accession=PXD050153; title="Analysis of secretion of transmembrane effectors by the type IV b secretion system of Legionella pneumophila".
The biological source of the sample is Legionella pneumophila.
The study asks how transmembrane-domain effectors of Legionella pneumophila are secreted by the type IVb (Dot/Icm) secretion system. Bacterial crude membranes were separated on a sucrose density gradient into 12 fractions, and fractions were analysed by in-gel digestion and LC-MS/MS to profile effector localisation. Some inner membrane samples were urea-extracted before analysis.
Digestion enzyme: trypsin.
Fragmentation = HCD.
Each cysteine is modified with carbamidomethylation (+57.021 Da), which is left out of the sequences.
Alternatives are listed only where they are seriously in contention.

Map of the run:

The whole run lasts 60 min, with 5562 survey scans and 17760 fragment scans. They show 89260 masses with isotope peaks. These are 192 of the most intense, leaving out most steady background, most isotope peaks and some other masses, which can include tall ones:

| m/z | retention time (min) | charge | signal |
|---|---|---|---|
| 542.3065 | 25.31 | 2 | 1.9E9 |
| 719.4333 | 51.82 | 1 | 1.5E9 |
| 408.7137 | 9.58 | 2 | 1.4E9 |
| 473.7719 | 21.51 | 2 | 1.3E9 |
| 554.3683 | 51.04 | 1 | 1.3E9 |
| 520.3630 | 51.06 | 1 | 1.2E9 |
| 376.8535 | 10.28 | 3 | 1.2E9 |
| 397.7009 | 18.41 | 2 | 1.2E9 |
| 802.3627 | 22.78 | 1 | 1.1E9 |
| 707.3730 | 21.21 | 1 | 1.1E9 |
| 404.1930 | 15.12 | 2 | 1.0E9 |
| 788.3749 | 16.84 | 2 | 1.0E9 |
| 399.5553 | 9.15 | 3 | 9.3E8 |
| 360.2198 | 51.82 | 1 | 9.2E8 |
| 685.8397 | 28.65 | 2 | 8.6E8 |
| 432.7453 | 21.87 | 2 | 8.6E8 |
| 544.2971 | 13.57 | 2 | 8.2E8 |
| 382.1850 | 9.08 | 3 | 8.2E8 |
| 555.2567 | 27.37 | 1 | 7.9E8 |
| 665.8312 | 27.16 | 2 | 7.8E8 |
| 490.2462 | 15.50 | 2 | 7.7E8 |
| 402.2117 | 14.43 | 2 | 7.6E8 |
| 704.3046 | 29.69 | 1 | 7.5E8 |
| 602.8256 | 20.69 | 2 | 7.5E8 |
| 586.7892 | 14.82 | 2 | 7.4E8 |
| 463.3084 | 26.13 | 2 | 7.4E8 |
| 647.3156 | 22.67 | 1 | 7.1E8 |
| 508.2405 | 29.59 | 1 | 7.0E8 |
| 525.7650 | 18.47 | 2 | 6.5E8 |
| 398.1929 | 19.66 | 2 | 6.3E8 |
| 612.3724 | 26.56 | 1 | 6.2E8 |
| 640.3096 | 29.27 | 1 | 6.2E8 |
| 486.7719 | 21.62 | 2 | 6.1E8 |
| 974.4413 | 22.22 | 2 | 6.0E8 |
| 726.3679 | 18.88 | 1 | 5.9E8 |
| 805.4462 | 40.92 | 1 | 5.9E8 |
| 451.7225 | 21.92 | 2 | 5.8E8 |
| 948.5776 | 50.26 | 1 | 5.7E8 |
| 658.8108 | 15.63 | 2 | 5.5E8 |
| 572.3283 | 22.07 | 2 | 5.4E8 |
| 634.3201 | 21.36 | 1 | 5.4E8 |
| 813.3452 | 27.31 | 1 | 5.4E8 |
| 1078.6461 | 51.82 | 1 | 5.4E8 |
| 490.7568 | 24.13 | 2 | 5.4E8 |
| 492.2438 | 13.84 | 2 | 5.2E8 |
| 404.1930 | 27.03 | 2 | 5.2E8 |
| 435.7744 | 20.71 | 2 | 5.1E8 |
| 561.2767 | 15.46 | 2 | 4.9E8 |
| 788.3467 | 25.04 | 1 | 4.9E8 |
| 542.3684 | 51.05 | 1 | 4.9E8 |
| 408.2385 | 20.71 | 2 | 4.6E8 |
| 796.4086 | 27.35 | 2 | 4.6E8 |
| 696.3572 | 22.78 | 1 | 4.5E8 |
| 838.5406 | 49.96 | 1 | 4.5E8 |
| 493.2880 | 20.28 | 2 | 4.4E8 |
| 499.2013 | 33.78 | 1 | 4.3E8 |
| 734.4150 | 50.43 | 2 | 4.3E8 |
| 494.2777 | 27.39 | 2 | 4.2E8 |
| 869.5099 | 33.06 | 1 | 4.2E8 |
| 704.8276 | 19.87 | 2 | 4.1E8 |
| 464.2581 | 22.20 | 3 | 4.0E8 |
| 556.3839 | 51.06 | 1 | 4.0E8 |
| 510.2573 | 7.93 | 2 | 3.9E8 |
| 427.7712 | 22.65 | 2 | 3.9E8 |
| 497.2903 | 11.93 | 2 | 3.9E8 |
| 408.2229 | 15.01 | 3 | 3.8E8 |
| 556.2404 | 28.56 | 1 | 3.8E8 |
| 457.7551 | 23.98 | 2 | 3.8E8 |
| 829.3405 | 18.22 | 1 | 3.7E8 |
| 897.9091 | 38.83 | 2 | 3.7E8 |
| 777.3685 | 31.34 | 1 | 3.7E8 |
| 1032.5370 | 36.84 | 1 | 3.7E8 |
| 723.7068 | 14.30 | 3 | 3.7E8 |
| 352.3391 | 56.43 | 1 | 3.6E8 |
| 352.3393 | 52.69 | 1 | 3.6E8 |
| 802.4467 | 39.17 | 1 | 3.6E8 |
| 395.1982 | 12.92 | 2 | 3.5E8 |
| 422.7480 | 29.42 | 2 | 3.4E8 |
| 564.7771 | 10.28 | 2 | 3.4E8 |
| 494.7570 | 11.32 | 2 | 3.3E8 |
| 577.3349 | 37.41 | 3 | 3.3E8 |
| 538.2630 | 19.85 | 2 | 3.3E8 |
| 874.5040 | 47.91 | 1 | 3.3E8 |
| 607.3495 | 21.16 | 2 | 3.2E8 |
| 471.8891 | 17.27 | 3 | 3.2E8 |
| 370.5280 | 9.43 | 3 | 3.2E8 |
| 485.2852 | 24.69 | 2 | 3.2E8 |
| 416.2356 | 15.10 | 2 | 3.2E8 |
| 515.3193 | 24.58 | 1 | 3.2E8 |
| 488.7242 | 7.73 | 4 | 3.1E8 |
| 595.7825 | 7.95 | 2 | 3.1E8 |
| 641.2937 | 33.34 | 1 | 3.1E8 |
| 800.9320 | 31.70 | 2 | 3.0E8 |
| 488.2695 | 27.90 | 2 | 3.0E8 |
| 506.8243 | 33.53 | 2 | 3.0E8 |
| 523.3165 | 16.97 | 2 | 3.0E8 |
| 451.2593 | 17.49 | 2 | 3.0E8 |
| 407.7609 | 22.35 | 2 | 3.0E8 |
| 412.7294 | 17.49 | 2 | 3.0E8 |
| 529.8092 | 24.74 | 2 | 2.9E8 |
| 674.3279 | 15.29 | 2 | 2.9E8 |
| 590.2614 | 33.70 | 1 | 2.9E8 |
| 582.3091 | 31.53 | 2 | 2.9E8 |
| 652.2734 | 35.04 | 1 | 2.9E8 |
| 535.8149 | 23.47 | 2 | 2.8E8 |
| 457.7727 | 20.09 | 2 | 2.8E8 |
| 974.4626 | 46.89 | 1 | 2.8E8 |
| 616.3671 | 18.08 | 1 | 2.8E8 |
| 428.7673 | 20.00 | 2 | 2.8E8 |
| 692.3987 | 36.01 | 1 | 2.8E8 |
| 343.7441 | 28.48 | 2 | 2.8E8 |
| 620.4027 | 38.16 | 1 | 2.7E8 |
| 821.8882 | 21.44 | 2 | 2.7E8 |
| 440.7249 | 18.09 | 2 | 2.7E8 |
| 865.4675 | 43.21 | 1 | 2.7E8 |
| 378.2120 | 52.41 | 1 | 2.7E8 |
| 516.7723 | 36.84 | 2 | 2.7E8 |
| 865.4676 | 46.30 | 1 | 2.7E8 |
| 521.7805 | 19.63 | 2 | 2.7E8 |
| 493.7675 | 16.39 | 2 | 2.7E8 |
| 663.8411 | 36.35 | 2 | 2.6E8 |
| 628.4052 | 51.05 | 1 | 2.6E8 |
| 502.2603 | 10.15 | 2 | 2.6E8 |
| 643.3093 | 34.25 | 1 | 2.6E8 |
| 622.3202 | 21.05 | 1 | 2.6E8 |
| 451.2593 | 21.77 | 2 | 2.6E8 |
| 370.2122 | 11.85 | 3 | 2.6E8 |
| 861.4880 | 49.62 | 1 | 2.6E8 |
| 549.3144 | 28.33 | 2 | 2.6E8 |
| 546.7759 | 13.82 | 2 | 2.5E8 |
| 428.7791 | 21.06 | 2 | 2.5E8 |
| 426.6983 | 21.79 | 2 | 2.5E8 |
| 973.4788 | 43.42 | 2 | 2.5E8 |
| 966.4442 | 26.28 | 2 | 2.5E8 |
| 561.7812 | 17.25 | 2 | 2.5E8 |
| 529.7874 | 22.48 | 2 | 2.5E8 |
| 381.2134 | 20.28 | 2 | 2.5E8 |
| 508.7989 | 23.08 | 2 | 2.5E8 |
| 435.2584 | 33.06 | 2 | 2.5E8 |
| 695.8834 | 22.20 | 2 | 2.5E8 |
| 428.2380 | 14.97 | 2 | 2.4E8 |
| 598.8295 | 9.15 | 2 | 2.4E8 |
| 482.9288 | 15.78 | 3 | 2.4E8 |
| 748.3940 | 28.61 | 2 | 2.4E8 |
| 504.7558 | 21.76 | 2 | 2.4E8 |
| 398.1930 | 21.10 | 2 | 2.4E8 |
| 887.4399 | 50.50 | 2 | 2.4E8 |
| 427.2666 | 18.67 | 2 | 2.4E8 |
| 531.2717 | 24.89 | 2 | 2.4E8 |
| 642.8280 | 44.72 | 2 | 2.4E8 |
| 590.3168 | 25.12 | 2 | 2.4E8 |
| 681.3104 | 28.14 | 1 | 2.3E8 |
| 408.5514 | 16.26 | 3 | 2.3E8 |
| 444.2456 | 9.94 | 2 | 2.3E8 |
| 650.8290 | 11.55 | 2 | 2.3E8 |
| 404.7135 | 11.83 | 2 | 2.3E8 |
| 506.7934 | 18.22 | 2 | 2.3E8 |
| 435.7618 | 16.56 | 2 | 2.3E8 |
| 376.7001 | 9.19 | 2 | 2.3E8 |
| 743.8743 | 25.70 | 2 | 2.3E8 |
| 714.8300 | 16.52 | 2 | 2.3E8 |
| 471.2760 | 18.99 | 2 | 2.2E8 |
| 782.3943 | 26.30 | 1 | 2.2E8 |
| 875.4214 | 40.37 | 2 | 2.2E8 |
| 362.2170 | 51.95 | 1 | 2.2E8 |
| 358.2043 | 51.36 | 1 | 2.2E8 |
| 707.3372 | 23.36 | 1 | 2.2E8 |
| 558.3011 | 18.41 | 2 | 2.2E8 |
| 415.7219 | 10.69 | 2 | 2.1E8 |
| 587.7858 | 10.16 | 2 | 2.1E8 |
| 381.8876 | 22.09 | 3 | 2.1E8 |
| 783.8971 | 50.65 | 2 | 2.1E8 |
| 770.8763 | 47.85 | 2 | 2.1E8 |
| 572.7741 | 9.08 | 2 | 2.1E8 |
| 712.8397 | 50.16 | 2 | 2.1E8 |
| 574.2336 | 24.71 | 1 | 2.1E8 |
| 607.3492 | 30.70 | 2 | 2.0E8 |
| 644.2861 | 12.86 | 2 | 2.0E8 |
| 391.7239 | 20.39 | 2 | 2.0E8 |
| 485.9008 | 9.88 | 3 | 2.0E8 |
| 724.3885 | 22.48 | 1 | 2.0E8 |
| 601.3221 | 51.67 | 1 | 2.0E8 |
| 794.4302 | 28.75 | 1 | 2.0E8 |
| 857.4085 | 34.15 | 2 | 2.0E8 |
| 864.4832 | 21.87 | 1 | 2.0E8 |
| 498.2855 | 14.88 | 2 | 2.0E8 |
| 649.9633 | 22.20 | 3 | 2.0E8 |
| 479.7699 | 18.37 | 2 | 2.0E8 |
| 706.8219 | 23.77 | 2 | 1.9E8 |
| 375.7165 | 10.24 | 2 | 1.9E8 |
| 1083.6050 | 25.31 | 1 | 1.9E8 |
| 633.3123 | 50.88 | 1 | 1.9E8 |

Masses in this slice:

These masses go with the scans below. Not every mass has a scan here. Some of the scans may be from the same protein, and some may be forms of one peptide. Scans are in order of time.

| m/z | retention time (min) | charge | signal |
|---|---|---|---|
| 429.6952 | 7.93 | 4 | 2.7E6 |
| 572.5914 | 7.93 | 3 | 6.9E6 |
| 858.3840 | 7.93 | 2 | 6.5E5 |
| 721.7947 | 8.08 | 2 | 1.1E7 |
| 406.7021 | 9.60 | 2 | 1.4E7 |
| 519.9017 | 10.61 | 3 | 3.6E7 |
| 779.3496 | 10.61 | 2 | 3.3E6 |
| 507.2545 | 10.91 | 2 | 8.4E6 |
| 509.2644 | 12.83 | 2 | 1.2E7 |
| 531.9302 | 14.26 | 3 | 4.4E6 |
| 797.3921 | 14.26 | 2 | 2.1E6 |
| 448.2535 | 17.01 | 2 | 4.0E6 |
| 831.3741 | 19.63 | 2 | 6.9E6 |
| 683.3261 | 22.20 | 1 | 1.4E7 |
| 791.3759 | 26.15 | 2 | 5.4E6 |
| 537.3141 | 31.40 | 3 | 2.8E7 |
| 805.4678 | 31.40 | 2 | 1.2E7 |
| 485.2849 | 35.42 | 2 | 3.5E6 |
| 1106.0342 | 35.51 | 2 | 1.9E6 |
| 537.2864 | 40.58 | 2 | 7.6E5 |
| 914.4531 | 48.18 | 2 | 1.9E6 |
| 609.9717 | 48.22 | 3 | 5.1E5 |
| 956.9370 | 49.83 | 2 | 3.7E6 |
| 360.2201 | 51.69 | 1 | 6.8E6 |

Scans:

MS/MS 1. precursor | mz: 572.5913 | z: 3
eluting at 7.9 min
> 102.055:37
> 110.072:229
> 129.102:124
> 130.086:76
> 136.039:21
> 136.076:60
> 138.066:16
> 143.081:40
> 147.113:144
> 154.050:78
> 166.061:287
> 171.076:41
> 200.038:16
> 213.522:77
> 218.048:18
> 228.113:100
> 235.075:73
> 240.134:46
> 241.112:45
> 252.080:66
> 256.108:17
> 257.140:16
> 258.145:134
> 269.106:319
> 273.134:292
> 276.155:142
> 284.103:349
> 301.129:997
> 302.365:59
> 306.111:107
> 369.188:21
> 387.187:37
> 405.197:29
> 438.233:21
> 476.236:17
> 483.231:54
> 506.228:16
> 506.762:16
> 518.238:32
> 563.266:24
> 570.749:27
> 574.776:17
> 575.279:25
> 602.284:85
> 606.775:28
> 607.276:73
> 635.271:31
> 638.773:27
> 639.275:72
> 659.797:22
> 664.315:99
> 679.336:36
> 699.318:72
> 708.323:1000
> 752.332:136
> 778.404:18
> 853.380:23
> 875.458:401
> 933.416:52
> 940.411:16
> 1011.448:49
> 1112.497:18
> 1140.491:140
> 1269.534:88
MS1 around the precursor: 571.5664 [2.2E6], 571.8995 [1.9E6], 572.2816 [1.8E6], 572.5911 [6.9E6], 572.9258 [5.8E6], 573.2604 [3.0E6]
Assignment: YHPDRNPGDTSAEEK
ID confidence: 99%
Competing matches: none found
Source protein: Chaperone protein DnaJ (dnaJ, P50025)
Labelled peaks: y1 at 147.11, y2 at 276.16, y3 at 405.20, y4 at 476.24, y5 at 563.27, y6 at 664.32, y9 at 933.42, y11(2+) at 602.28, y12(2+) at 659.80, y13(2+) at 708.32, y14(3+) at 518.24, b2 at 301.13, y1-H2O at 129.10, y1-NH3 at 130.09, y2-H2O at 258.15, y3-H2O at 387.19, y13-H2O(2+) at 699.32, a2 at 273.13, internal-PDR at 369.19, internal-PDRN at 483.23, imm. E at 102.06, imm. H at 110.07, imm. Y at 136.08

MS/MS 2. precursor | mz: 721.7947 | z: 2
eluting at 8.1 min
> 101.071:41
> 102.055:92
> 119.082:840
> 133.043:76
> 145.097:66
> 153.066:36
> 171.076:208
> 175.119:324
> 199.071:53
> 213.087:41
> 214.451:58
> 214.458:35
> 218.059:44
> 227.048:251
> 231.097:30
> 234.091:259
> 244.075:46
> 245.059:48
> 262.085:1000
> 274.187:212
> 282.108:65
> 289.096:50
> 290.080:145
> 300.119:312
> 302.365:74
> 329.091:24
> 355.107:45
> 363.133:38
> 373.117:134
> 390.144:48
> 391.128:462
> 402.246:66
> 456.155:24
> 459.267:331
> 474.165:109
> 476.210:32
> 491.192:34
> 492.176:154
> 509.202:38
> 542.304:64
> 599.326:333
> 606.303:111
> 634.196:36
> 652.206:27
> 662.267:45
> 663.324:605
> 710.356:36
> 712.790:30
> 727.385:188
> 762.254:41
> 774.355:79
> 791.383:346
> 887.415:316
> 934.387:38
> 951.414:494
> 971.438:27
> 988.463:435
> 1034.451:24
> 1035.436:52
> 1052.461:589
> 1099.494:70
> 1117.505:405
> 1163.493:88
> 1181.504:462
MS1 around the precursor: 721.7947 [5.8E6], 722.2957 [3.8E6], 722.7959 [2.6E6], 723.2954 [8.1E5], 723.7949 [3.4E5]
Assignment: TCETCQGM(ox)GQVR
ID confidence: 99%
Competing matches: none found
Source protein: Chaperone protein DnaJ (dnaJ, P50025)
Labelled peaks: y1 at 175.12, y2 at 274.19, y3 at 402.25, y4 at 459.27, y5 at 606.30, y6 at 663.32, y7 at 791.38, y8 at 951.41, y8(2+) at 476.21, y9 at 1052.46, y10 at 1181.50, b2 at 262.09, b3 at 391.13, b4 at 492.18, b5 at 652.21, y5-CH4SO at 542.30, y6-CH4SO at 599.33, y7-CH4SO at 727.39, y7-NH3 at 774.36, y8-CH4SO at 887.42, y8-NH3 at 934.39, y9-CH4SO at 988.46, y9-H2O at 1034.45, y9-NH3 at 1035.44, y10-CH4SO at 1117.51, y10-H2O at 1163.49, y11-H2O(2+) at 662.27, b2-H2O at 244.08, b3-H2O at 373.12, b4-H2O at 474.17, b5-H2O at 634.20, b6-H2O at 762.25, a2 at 234.09, a3 at 363.13, precursor-H2O(2+) at 712.79, internal-ET-H2O at 213.09, internal-ET at 231.10, internal-CQ at 289.10, internal-CE at 290.08, internal-TCQ at 390.14, imm. Q at 101.07, imm. E at 102.06, imm. C(cam) at 133.04

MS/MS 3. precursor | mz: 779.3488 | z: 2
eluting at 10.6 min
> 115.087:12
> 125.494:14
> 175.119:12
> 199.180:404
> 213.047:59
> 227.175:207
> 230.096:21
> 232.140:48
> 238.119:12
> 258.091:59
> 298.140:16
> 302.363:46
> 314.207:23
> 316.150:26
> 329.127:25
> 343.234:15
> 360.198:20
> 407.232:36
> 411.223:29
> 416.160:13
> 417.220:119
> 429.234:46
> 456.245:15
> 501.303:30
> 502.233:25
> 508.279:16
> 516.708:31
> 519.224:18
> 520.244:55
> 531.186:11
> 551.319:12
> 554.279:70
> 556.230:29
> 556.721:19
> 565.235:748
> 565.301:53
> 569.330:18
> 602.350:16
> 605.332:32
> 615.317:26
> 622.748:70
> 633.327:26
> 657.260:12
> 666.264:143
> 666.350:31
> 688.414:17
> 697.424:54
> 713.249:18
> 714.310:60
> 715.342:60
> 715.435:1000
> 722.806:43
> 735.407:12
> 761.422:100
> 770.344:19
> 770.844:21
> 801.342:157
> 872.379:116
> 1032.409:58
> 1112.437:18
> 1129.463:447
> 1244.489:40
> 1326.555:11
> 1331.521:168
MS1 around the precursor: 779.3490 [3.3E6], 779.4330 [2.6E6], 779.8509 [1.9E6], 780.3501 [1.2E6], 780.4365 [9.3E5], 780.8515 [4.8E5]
Assignment: IISDPCASCHGQGR
ID confidence: 99%
Competing matches: none found
Source protein: Chaperone protein DnaJ (dnaJ, P50025)
Labelled peaks: y1 at 175.12, y2 at 232.14, y3 at 360.20, y4 at 417.22, y5 at 554.28, y6 at 714.31, y7 at 801.34, y8 at 872.38, y9 at 1032.41, y9(2+) at 516.71, y10 at 1129.46, y10(2+) at 565.24, y11 at 1244.49, y11(2+) at 622.75, y12 at 1331.52, y12(2+) at 666.26, y13(2+) at 722.81, b2 at 227.18, b3 at 314.21, b4 at 429.23, b12 at 1326.56, y10-NH3 at 1112.44, y10-H2O(2+) at 556.23, y10-NH3(2+) at 556.72, y12-H2O(2+) at 657.26, b4-H2O at 411.22, b5-H2O at 508.28, a2 at 199.18, precursor-H2O(2+) at 770.34, internal-PC-CO at 230.10, internal-PC at 258.09, internal-ISD-H2O at 298.14, internal-ISD at 316.15, internal-PCA at 329.13, internal-PCAS at 416.16, internal-PCASCH at 713.25, precursor-H2O(2+) M+1 at 770.84

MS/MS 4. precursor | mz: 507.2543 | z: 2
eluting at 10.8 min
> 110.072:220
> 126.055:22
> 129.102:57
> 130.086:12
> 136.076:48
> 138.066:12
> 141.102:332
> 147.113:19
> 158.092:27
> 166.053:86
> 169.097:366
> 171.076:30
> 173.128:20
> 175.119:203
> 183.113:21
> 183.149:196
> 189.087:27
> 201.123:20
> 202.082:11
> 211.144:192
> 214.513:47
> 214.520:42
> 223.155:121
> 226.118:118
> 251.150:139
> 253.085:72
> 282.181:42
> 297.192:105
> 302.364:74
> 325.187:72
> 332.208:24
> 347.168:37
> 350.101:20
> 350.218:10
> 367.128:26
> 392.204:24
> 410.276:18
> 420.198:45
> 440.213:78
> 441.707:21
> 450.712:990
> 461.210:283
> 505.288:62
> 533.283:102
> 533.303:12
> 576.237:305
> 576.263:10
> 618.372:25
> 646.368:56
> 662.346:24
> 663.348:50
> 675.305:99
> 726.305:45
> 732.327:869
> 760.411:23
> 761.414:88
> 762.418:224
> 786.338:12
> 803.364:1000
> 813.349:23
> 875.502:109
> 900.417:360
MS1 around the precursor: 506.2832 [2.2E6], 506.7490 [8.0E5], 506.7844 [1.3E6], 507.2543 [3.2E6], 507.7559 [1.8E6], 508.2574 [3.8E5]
Assignment: IPAGVDNGDR
ID confidence: 99%
Competing matches: none found
Source protein: Chaperone protein DnaJ (dnaJ, P50025)
Labelled peaks: y1 at 175.12, y3 at 347.17, y4 at 461.21, y5 at 576.24, y6 at 675.31, y7 at 732.33, y8 at 803.36, y9 at 900.42, y9(2+) at 450.71, b2 at 211.14, b3 at 282.18, y1-NH3 at 158.09, y8-NH3 at 786.34, y9-H2O(2+) at 441.71, a2 at 183.15, internal-PA-CO at 141.10, internal-PA at 169.10, internal-PAG at 226.12, internal-PAGV at 325.19, internal-PAGVD at 440.21

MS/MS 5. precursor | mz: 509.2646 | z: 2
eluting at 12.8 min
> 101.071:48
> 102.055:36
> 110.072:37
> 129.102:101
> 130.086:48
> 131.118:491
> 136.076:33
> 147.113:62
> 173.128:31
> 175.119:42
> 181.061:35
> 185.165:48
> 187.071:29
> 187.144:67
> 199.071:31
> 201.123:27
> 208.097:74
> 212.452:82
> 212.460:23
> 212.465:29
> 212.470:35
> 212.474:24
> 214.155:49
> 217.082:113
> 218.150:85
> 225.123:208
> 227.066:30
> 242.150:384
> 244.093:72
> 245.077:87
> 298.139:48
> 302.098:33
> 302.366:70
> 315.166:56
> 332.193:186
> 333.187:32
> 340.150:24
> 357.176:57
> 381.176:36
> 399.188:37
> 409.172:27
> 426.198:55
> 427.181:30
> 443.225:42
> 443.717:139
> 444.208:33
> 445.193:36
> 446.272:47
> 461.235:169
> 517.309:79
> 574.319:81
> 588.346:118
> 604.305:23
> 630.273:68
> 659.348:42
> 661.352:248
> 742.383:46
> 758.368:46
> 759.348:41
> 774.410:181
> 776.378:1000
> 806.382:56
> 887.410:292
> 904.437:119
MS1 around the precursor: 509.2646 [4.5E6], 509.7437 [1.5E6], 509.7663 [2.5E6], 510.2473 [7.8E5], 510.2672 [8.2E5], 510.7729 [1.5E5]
Assignment: LQDSLENAK
ID confidence: 99%
Competing matches: none found
Source protein: Chaperone protein DnaJ (dnaJ, P50025)
Labelled peaks: y1 at 147.11, y2 at 218.15, y3 at 332.19, y4 at 461.24, y5 at 574.32, y6 at 661.35, y7 at 776.38, y8 at 904.44, b2 at 242.15, b3 at 357.18, b4 at 444.21, y1-H2O at 129.10, y1-NH3 at 130.09, y2-NH3 at 201.12, y3-NH3 at 315.17, y4-H2O at 443.23, y7-H2O at 758.37, y7-NH3 at 759.35, y8-NH3 at 887.41, y8-H2O(2+) at 443.72, b2-NH3 at 225.12, b3-NH3 at 340.15, b4-H2O at 426.20, b4-NH3 at 427.18, a2 at 214.16, internal-QD at 244.09, internal-DSLE at 445.19, imm. Q at 101.07, imm. E at 102.06

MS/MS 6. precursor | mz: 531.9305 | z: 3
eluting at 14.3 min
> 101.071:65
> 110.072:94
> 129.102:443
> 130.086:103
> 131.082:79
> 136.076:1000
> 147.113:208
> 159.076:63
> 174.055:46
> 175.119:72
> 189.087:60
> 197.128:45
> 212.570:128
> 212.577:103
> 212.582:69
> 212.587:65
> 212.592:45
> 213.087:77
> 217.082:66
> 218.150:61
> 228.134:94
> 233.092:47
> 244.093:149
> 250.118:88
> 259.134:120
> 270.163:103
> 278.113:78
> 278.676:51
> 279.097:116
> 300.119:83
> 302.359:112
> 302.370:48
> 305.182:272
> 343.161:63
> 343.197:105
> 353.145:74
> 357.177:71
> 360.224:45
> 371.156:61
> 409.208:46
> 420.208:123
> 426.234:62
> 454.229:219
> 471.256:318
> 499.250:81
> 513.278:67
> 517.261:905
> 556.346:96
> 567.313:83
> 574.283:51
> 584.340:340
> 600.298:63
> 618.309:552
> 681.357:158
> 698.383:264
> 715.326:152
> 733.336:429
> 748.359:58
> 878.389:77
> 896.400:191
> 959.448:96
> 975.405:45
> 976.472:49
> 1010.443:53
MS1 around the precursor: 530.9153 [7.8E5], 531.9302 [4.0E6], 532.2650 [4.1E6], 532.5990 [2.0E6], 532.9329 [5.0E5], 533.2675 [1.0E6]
Assignment: KVDQINYDTPDSAK
ID confidence: 99%
Competing matches: none found
Source protein: Transcription termination factor Rho (rho, A0A0C9P9X4)
Labelled peaks: y1 at 147.11, y2 at 218.15, y3 at 305.18, y4 at 420.21, y5 at 517.26, y5(2+) at 259.13, y6 at 618.31, y7 at 733.34, y8 at 896.40, y9 at 1010.44, b3 at 343.20, b4 at 471.26, b5 at 584.34, b6 at 698.38, b8 at 976.47, y1-H2O at 129.10, y1-NH3 at 130.09, y5-H2O at 499.25, y6-H2O at 600.30, y7-H2O at 715.33, y8-H2O at 878.39, b4-NH3 at 454.23, b5-NH3 at 567.31, b6-NH3 at 681.36, b8-NH3 at 959.45, a5 at 556.35, internal-SA-CO at 131.08, internal-SA at 159.08, internal-DT-CO at 189.09, internal-PD at 213.09, internal-DT at 217.08, internal-IN at 228.13, internal-DQ at 244.09, internal-NY-CO at 250.12, internal-NY at 278.11, internal-YD at 279.10, internal-PDS at 300.12, internal-VDQ at 343.16, internal-DQI at 357.18, internal-PDSA at 371.16, imm. Q at 101.07, imm. Y at 136.08

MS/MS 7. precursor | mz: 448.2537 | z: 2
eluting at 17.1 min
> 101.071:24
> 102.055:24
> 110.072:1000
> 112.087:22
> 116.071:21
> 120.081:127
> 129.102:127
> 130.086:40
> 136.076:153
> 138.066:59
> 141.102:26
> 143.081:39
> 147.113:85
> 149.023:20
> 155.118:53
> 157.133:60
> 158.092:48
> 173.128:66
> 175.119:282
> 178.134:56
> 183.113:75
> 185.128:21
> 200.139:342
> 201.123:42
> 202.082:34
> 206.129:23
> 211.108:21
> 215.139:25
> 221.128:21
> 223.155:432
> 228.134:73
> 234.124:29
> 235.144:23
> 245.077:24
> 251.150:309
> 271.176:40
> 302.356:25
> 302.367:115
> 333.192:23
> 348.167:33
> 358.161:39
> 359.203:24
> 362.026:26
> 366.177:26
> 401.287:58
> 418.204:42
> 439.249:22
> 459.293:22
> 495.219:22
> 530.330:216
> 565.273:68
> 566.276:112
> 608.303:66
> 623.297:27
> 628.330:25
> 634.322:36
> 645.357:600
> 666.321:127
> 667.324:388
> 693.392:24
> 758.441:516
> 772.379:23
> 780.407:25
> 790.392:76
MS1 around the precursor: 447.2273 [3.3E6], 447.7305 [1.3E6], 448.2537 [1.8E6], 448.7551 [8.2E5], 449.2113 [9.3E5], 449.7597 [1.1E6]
Assignment: DIHEIIR
ID confidence: 90%
Competing matches: none found
Source protein: Dot/Icm T4SS effector Lem6 (lem6, A0AAN5T1U0)
Labelled peaks: y1 at 175.12, y3 at 401.29, y4 at 530.33, b3 at 366.18, b4 at 495.22, b5 at 608.30, y1-NH3 at 158.09, y2-NH3 at 271.18, b2-H2O at 211.11, b3-H2O at 348.17, a2 at 201.12, precursor-H2O(2+) at 439.25, imm. E at 102.06, imm. H at 110.07, imm. R-NH3 at 112.09

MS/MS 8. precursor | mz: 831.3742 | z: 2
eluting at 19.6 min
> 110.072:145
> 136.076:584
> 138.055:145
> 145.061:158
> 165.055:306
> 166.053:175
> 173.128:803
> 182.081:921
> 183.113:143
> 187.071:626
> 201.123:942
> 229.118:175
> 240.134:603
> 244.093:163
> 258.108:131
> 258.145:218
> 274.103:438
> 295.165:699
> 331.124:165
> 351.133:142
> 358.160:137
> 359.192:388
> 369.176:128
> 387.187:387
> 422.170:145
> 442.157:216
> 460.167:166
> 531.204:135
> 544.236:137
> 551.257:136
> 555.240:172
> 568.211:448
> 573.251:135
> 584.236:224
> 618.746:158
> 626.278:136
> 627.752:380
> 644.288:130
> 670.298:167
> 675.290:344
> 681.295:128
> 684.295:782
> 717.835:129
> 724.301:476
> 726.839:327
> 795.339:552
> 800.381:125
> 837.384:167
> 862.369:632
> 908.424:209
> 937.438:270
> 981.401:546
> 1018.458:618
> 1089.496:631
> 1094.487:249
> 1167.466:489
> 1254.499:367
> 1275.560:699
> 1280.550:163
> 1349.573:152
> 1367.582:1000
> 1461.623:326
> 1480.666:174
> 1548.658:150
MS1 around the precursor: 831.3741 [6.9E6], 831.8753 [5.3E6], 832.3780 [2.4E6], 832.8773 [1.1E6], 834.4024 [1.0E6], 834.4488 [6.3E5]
Assignment: LSGEGEAGVHGGGSGDLY
ID confidence: 99%
Competing matches: none found
Source protein: Chaperone protein DnaJ (dnaJ, P50025)
Labelled peaks: y1 at 182.08, y2 at 295.17, y9 at 862.37, y11 at 1018.46, y12 at 1089.50, y14 at 1275.56, y16 at 1461.62, y17 at 1548.66, b2 at 201.12, b3 at 258.15, b4 at 387.19, b6 at 573.25, b7 at 644.29, b9 at 800.38, b10 at 937.44, b16 at 1367.58, b16(2+) at 684.30, b17 at 1480.67, b2-H2O at 183.11, b3-H2O at 240.13, b4-H2O at 369.18, b6-H2O at 555.24, b7-H2O at 626.28, b16-H2O at 1349.57, b16-H2O(2+) at 675.29, a2 at 173.13, a4 at 359.19, internal-SG at 145.06, internal-GE at 187.07, internal-DL at 229.12, internal-GEG at 244.09, internal-GEA at 258.11, internal-SGE at 274.10, internal-SGEG at 331.12, imm. H at 110.07, imm. Y at 136.08

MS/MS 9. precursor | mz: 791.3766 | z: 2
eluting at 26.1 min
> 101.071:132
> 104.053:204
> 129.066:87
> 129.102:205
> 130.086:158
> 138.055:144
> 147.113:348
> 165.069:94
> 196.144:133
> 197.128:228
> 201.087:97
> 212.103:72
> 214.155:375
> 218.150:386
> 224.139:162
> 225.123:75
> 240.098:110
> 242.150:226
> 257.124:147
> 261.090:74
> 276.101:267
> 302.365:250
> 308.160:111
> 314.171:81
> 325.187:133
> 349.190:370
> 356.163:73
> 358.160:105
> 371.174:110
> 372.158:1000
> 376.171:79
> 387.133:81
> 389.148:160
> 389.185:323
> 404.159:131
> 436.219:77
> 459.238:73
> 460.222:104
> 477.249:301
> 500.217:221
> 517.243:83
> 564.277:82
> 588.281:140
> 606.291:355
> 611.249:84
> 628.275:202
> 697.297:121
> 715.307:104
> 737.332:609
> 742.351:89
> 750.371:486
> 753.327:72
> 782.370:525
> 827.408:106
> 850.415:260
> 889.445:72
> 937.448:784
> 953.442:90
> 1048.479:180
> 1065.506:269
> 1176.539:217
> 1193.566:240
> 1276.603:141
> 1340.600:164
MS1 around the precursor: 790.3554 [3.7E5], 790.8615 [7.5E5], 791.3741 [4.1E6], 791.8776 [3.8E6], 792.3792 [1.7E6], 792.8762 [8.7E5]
Assignment: unassigned

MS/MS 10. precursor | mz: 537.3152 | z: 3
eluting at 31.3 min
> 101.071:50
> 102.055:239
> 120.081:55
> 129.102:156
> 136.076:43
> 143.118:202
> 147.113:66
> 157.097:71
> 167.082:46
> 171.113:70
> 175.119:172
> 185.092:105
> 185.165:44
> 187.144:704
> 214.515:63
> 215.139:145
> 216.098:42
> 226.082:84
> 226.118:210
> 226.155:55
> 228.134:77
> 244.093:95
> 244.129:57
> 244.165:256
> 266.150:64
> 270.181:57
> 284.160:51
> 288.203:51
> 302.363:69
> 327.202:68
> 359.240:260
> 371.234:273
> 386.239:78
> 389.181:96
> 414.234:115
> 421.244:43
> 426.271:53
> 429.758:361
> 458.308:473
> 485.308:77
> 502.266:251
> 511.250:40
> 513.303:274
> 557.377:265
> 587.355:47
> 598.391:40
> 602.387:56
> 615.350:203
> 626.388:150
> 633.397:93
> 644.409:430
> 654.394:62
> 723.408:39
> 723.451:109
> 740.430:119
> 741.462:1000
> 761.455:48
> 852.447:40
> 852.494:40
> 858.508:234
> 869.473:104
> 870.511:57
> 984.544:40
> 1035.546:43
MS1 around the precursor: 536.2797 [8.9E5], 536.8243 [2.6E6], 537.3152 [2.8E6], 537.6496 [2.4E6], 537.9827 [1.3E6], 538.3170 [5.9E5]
Assignment: DKGIVLNEPSVVALR
ID confidence: 98%
Competing matches: none found
Source protein: Cell shape-determining protein MreB (mreB_1, A0A0C9N220)
Labelled peaks: y1 at 175.12, y2 at 288.20, y3 at 359.24, y4 at 458.31, y5 at 557.38, y6 at 644.41, y7 at 741.46, y7(2+) at 371.23, y8 at 870.51, y9 at 984.54, b2 at 244.13, b4 at 414.23, b5 at 513.30, b6 at 626.39, b7 at 740.43, b8 at 869.47, y7-H2O at 723.45, y8-H2O at 852.49, b2-H2O at 226.12, b7-NH3 at 723.41, b8-NH3 at 852.45, b10-H2O at 1035.55, a4 at 386.24, a5 at 485.31, a6 at 598.39, internal-GI-CO at 143.12, internal-PS-CO at 157.10, internal-PS-H2O at 167.08, internal-GI at 171.11, internal-PS at 185.09, internal-NE-CO at 216.10, internal-NE-H2O at 226.08, internal-LN at 228.13, internal-NE at 244.09, internal-PSV-H2O at 266.15, internal-GIV at 270.18, internal-PSV at 284.16, internal-VLN at 327.20, imm. E at 102.06

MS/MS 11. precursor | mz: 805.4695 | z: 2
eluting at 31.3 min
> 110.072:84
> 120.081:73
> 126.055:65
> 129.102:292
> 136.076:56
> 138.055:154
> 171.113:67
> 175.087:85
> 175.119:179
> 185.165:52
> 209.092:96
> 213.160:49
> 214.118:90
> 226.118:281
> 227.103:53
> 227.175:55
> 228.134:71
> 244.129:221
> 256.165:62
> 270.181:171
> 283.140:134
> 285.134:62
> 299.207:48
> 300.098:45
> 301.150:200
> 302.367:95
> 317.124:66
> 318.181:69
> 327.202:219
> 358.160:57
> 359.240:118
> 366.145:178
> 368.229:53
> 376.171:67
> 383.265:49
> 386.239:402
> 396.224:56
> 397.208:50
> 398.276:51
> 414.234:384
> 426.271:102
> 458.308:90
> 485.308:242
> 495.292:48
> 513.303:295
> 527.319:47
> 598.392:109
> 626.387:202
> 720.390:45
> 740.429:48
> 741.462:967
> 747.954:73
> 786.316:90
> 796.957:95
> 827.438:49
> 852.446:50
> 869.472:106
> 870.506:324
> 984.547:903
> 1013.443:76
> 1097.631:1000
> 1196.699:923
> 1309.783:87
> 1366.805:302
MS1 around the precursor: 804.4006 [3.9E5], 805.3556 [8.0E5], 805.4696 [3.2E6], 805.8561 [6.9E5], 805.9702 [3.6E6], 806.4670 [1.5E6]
Same neutral mass as scan 10, in a different charge state and at about the same time. Shared peaks include scan 10's b7, b8, y1, y3, y4, y7, y8 and y9.
Assignment: DKGIVLNEPSVVALR
ID confidence: 99%
Competing matches: none found
Source protein: Cell shape-determining protein MreB (mreB_1, A0A0C9N220)
Labelled peaks: y1 at 175.12, y3 at 359.24, y4 at 458.31, y7 at 741.46, y8 at 870.51, y9 at 984.55, y10 at 1097.63, y11 at 1196.70, y12 at 1309.78, y13 at 1366.81, y14(2+) at 747.95, b2 at 244.13, b3 at 301.15, b4 at 414.23, b5 at 513.30, b6 at 626.39, b7 at 740.43, b8 at 869.47, b2-H2O at 226.12, b2-NH3 at 227.10, b3-H2O at 283.14, b4-H2O at 396.22, b4-NH3 at 397.21, b5-H2O at 495.29, b8-NH3 at 852.45, a4 at 386.24, a5 at 485.31, a6 at 598.39, precursor-NH3(2+) at 796.96, internal-GI at 171.11, internal-IV-CO at 185.17, internal-IV at 213.16, internal-LN at 228.13, internal-GIV at 270.18, internal-KGI at 299.21, internal-VLN at 327.20, internal-GIVL at 383.27, internal-KGIV at 398.28

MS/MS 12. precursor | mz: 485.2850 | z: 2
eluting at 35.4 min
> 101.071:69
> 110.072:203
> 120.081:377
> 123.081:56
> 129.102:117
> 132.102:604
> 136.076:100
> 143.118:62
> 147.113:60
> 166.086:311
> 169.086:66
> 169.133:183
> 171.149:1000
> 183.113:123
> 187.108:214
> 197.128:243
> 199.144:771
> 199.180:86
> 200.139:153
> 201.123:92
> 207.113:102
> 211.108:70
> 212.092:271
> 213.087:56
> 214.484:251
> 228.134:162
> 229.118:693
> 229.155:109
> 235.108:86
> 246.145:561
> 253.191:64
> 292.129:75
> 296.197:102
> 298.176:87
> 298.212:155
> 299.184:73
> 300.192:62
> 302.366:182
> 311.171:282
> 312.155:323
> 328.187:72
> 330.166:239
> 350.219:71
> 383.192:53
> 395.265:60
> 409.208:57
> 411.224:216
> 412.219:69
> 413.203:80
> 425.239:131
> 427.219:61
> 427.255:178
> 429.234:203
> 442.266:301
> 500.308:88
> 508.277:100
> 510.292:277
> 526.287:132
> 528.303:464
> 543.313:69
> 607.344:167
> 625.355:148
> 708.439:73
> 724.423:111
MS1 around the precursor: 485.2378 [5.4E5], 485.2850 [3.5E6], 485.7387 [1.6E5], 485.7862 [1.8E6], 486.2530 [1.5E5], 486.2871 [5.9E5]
Assignment: VVVETPVNL
ID confidence: 99%
Competing matches: none found
Source protein: Chaperone protein DnaJ (dnaJ, P50025)
Labelled peaks: y1 at 132.10, y2 at 246.15, y4 at 442.27, y5 at 543.31, b2 at 199.14, b3 at 298.21, b4 at 427.26, b5 at 528.30, b6 at 625.36, b7 at 724.42, y2-H2O at 228.13, y2-NH3 at 229.12, y3-NH3 at 328.19, y4-NH3 at 425.24, y5-NH3 at 526.29, b5-H2O at 510.29, b6-H2O at 607.34, a2 at 171.15, a5 at 500.31, internal-PV-CO at 169.13, internal-PV at 197.13, internal-TPV at 298.18, internal-PVN at 311.17, internal-VET-H2O at 312.16, internal-VET at 330.17, internal-TPVN at 412.22, internal-VETP at 427.22, internal-VVET at 429.23

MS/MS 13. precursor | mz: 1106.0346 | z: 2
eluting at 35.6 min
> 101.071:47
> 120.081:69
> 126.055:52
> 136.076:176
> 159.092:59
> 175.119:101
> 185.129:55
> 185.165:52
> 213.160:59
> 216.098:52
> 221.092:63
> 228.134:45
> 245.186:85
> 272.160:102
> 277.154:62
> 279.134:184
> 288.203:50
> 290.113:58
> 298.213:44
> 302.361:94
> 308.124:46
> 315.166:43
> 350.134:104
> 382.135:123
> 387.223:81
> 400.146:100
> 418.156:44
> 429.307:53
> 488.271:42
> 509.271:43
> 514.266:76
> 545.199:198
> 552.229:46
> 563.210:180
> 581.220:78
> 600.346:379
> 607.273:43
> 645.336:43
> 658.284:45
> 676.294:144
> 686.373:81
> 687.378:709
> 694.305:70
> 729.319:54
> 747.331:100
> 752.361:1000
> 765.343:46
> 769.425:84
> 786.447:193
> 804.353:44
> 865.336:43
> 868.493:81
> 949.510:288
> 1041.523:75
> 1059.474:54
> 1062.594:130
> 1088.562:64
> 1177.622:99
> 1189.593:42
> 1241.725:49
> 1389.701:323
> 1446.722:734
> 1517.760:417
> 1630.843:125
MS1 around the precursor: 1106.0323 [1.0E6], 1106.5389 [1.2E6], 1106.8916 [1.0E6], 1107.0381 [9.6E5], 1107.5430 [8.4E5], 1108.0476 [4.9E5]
Assignment: SADGSYLAGPDDIYVSPSQIR
ID confidence: 99%
Competing matches: none found
Source protein: Transcription termination factor Rho (rho, A0A0C9P9X4)
Labelled peaks: y1 at 175.12, y2 at 288.20, y5 at 600.35, y6 at 687.38, y7 at 786.45, y8 at 949.51, y9 at 1062.59, y10 at 1177.62, y12 at 1389.70, y13 at 1446.72, y14 at 1517.76, y15 at 1630.84, b5 at 418.16, b6 at 581.22, b7 at 694.31, b8 at 765.34, y7-NH3 at 769.43, b5-H2O at 400.15, b6-H2O at 563.21, b7-H2O at 676.29, b8-H2O at 747.33, b9-H2O at 804.35, internal-LA at 185.13, internal-SQ at 216.10, internal-YL at 277.15, internal-GSY-H2O at 290.11, internal-GSY at 308.12, imm. Q at 101.07, imm. Y at 136.08

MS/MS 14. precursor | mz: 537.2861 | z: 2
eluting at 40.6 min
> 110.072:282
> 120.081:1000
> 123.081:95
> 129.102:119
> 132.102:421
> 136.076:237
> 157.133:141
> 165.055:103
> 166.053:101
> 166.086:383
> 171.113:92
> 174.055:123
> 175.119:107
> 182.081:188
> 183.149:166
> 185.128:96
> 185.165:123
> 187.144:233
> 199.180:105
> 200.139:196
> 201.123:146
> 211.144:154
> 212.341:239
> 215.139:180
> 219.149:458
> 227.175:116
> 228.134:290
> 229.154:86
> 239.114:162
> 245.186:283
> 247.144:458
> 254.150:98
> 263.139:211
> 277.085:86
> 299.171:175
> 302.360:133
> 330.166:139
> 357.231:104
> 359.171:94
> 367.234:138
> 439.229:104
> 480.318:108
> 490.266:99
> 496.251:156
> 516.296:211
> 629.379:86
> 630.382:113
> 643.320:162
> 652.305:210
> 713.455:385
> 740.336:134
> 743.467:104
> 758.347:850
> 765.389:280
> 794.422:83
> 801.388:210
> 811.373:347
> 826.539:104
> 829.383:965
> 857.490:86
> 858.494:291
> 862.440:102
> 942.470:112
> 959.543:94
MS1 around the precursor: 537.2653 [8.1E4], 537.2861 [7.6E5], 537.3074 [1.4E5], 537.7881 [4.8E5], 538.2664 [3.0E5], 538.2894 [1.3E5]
Assignment: HTLSGFDALL
ID confidence: 99%
Competing matches: none found
Source protein: Uncharacterized protein (C3928_05970, A0A2S6F2C0)
Labelled peaks: y1 at 132.10, y2 at 245.19, b2 at 239.11, b4 at 439.23, b5 at 496.25, b6 at 643.32, b7 at 758.35, b8 at 829.38, b9 at 942.47, y2-H2O at 227.18, b7-H2O at 740.34, b8-H2O at 811.37, a8 at 801.39, imm. H at 110.07, imm. F at 120.08

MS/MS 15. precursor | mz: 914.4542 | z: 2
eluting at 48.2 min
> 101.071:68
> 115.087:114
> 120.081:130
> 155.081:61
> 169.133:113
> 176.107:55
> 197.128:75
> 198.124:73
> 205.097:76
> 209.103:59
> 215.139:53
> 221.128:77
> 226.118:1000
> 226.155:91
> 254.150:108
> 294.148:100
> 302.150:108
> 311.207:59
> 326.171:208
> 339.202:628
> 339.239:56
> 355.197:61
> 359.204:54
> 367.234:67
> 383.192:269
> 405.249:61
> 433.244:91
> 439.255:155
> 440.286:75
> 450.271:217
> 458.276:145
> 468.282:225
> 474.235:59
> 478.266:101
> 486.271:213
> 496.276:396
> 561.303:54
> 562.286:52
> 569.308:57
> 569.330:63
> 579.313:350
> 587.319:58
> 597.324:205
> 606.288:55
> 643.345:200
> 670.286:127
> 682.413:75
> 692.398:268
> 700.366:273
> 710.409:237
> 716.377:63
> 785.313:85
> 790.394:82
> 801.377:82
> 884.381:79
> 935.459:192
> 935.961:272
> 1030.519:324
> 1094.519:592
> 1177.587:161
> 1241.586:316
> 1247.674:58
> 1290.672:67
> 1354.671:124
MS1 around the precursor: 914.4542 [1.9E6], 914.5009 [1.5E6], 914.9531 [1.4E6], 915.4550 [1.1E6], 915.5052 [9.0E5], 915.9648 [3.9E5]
Assignment: FTPQIFPIVDNFDM(ox)K
ID confidence: 99%
Competing matches: none found
Source protein: Uncharacterized protein (C3928_05970, A0A2S6F2C0)
Labelled peaks: y2 at 294.15, y5 at 670.29, y6 at 785.31, y7 at 884.38, y9 at 1094.52, y10 at 1241.59, y11 at 1354.67, y13(2+) at 790.39, b4 at 474.24, b5 at 587.32, y5-CH4SO at 606.29, y9-CH4SO at 1030.52, y10-CH4SO at 1177.59, y11-CH4SO at 1290.67, b5-H2O at 569.31, b6-H2O at 716.38, a2 at 221.13, imm. Q at 101.07, imm. F at 120.08

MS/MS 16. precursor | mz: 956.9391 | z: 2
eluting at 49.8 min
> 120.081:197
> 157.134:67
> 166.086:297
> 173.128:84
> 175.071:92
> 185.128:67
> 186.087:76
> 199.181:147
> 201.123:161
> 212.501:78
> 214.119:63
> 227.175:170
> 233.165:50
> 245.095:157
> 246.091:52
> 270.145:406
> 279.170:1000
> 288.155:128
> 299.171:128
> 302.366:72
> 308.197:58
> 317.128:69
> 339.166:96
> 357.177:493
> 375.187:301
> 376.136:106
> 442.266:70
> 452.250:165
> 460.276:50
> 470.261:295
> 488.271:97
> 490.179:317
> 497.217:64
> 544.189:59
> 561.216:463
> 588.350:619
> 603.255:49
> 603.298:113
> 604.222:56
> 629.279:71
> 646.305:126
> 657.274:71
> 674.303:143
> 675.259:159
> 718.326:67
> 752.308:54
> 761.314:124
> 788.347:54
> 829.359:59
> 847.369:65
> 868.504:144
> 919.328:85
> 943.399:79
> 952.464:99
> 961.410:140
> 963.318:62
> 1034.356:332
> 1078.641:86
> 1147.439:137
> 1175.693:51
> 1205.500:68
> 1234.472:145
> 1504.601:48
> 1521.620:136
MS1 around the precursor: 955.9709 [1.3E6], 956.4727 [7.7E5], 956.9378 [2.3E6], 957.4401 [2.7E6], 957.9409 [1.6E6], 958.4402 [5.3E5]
Assignment: SSLSIDDENPM(ox)MNAILF
ID confidence: 98%
Competing matches: none found
Source protein: Uncharacterized protein (C3928_05970, A0A2S6F2C0)
Labelled peaks: y1 at 166.09, y2 at 279.17, y8 at 952.46, b2 at 175.07, b3 at 288.16, b4 at 375.19, b5 at 488.27, b6 at 603.30, b7 at 718.33, b8 at 847.37, b9 at 961.41, b11 at 1205.50, b14 at 1521.62, b3-H2O at 270.15, b4-H2O at 357.18, b5-H2O at 470.26, b8-H2O at 829.36, b9-H2O at 943.40, b14-NH3 at 1504.60, a5 at 460.28, internal-AI-CO at 157.13, internal-SL-CO at 173.13, internal-AI at 185.13, internal-NA at 186.09, internal-IL-CO at 199.18, internal-SL at 201.12, internal-IL at 227.18, internal-PM(ox) at 245.10, internal-MN at 246.09, internal-NAI at 299.17, internal-MNA at 317.13, internal-PM(ox)M at 376.14, internal-NPM(ox)M at 490.18, internal-PM(ox)MNA at 561.22, internal-PM(ox)MNAI at 674.30, imm. F at 120.08

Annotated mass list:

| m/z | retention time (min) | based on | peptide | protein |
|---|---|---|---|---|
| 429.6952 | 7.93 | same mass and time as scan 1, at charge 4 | YHPDRNPGDTSAEEK | dnaJ |
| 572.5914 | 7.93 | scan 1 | YHPDRNPGDTSAEEK | dnaJ |
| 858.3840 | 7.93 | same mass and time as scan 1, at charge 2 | YHPDRNPGDTSAEEK | dnaJ |
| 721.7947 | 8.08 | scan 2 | TCETCQGM(ox)GQVR | dnaJ |
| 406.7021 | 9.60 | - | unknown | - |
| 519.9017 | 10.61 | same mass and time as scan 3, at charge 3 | IISDPCASCHGQGR | dnaJ |
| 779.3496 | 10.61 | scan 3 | IISDPCASCHGQGR | dnaJ |
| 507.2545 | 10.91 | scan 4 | IPAGVDNGDR | dnaJ |
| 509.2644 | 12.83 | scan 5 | LQDSLENAK | dnaJ |
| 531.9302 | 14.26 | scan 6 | KVDQINYDTPDSAK | rho |
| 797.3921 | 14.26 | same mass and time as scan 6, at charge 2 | KVDQINYDTPDSAK | rho |
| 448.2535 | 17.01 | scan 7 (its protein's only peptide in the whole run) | DIHEIIR | lem6 (rests on one peptide) |
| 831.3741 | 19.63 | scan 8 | LSGEGEAGVHGGGSGDLY | dnaJ |
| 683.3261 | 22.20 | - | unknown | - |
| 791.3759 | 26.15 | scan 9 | unknown | - |
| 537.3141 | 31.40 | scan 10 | DKGIVLNEPSVVALR | Cell shape-determining protein MreB (A0A0C9N220) |
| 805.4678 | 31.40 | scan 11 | DKGIVLNEPSVVALR | Cell shape-determining protein MreB (A0A0C9N220) |
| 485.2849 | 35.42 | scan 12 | VVVETPVNL | dnaJ |
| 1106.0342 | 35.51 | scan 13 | SADGSYLAGPDDIYVSPSQIR | rho |
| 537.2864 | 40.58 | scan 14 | HTLSGFDALL | Uncharacterized protein (A0A2S6F2C0) |
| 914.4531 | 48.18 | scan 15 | FTPQIFPIVDNFDM(ox)K | Uncharacterized protein (A0A2S6F2C0) |
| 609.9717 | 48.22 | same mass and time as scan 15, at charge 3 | FTPQIFPIVDNFDM(ox)K | Uncharacterized protein (A0A2S6F2C0) |
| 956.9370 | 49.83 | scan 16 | SSLSIDDENPM(ox)MNAILF | Uncharacterized protein (A0A2S6F2C0) |
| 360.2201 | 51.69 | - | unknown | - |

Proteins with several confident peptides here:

- Scans 1, 2, 3, 4, 5, 8 and 12: 7 peptides of Chaperone protein DnaJ (dnaJ, P50025). These scans cover residues 32-46, 164-175, 196-209, 220-229, 232-249, 329-337 and 348-356 of its 379 residues.
- Scans 6 and 13: 2 peptides of Transcription termination factor Rho (rho, A0A0C9P9X4). These scans cover residues 67-87 and 115-128 of its 420 residues.
- Scans 14, 15 and 16: 3 peptides of Uncharacterized protein (C3928_05970, A0A2S6F2C0). These scans cover residues 119-128, 158-172 and 221-237 of its 243 residues.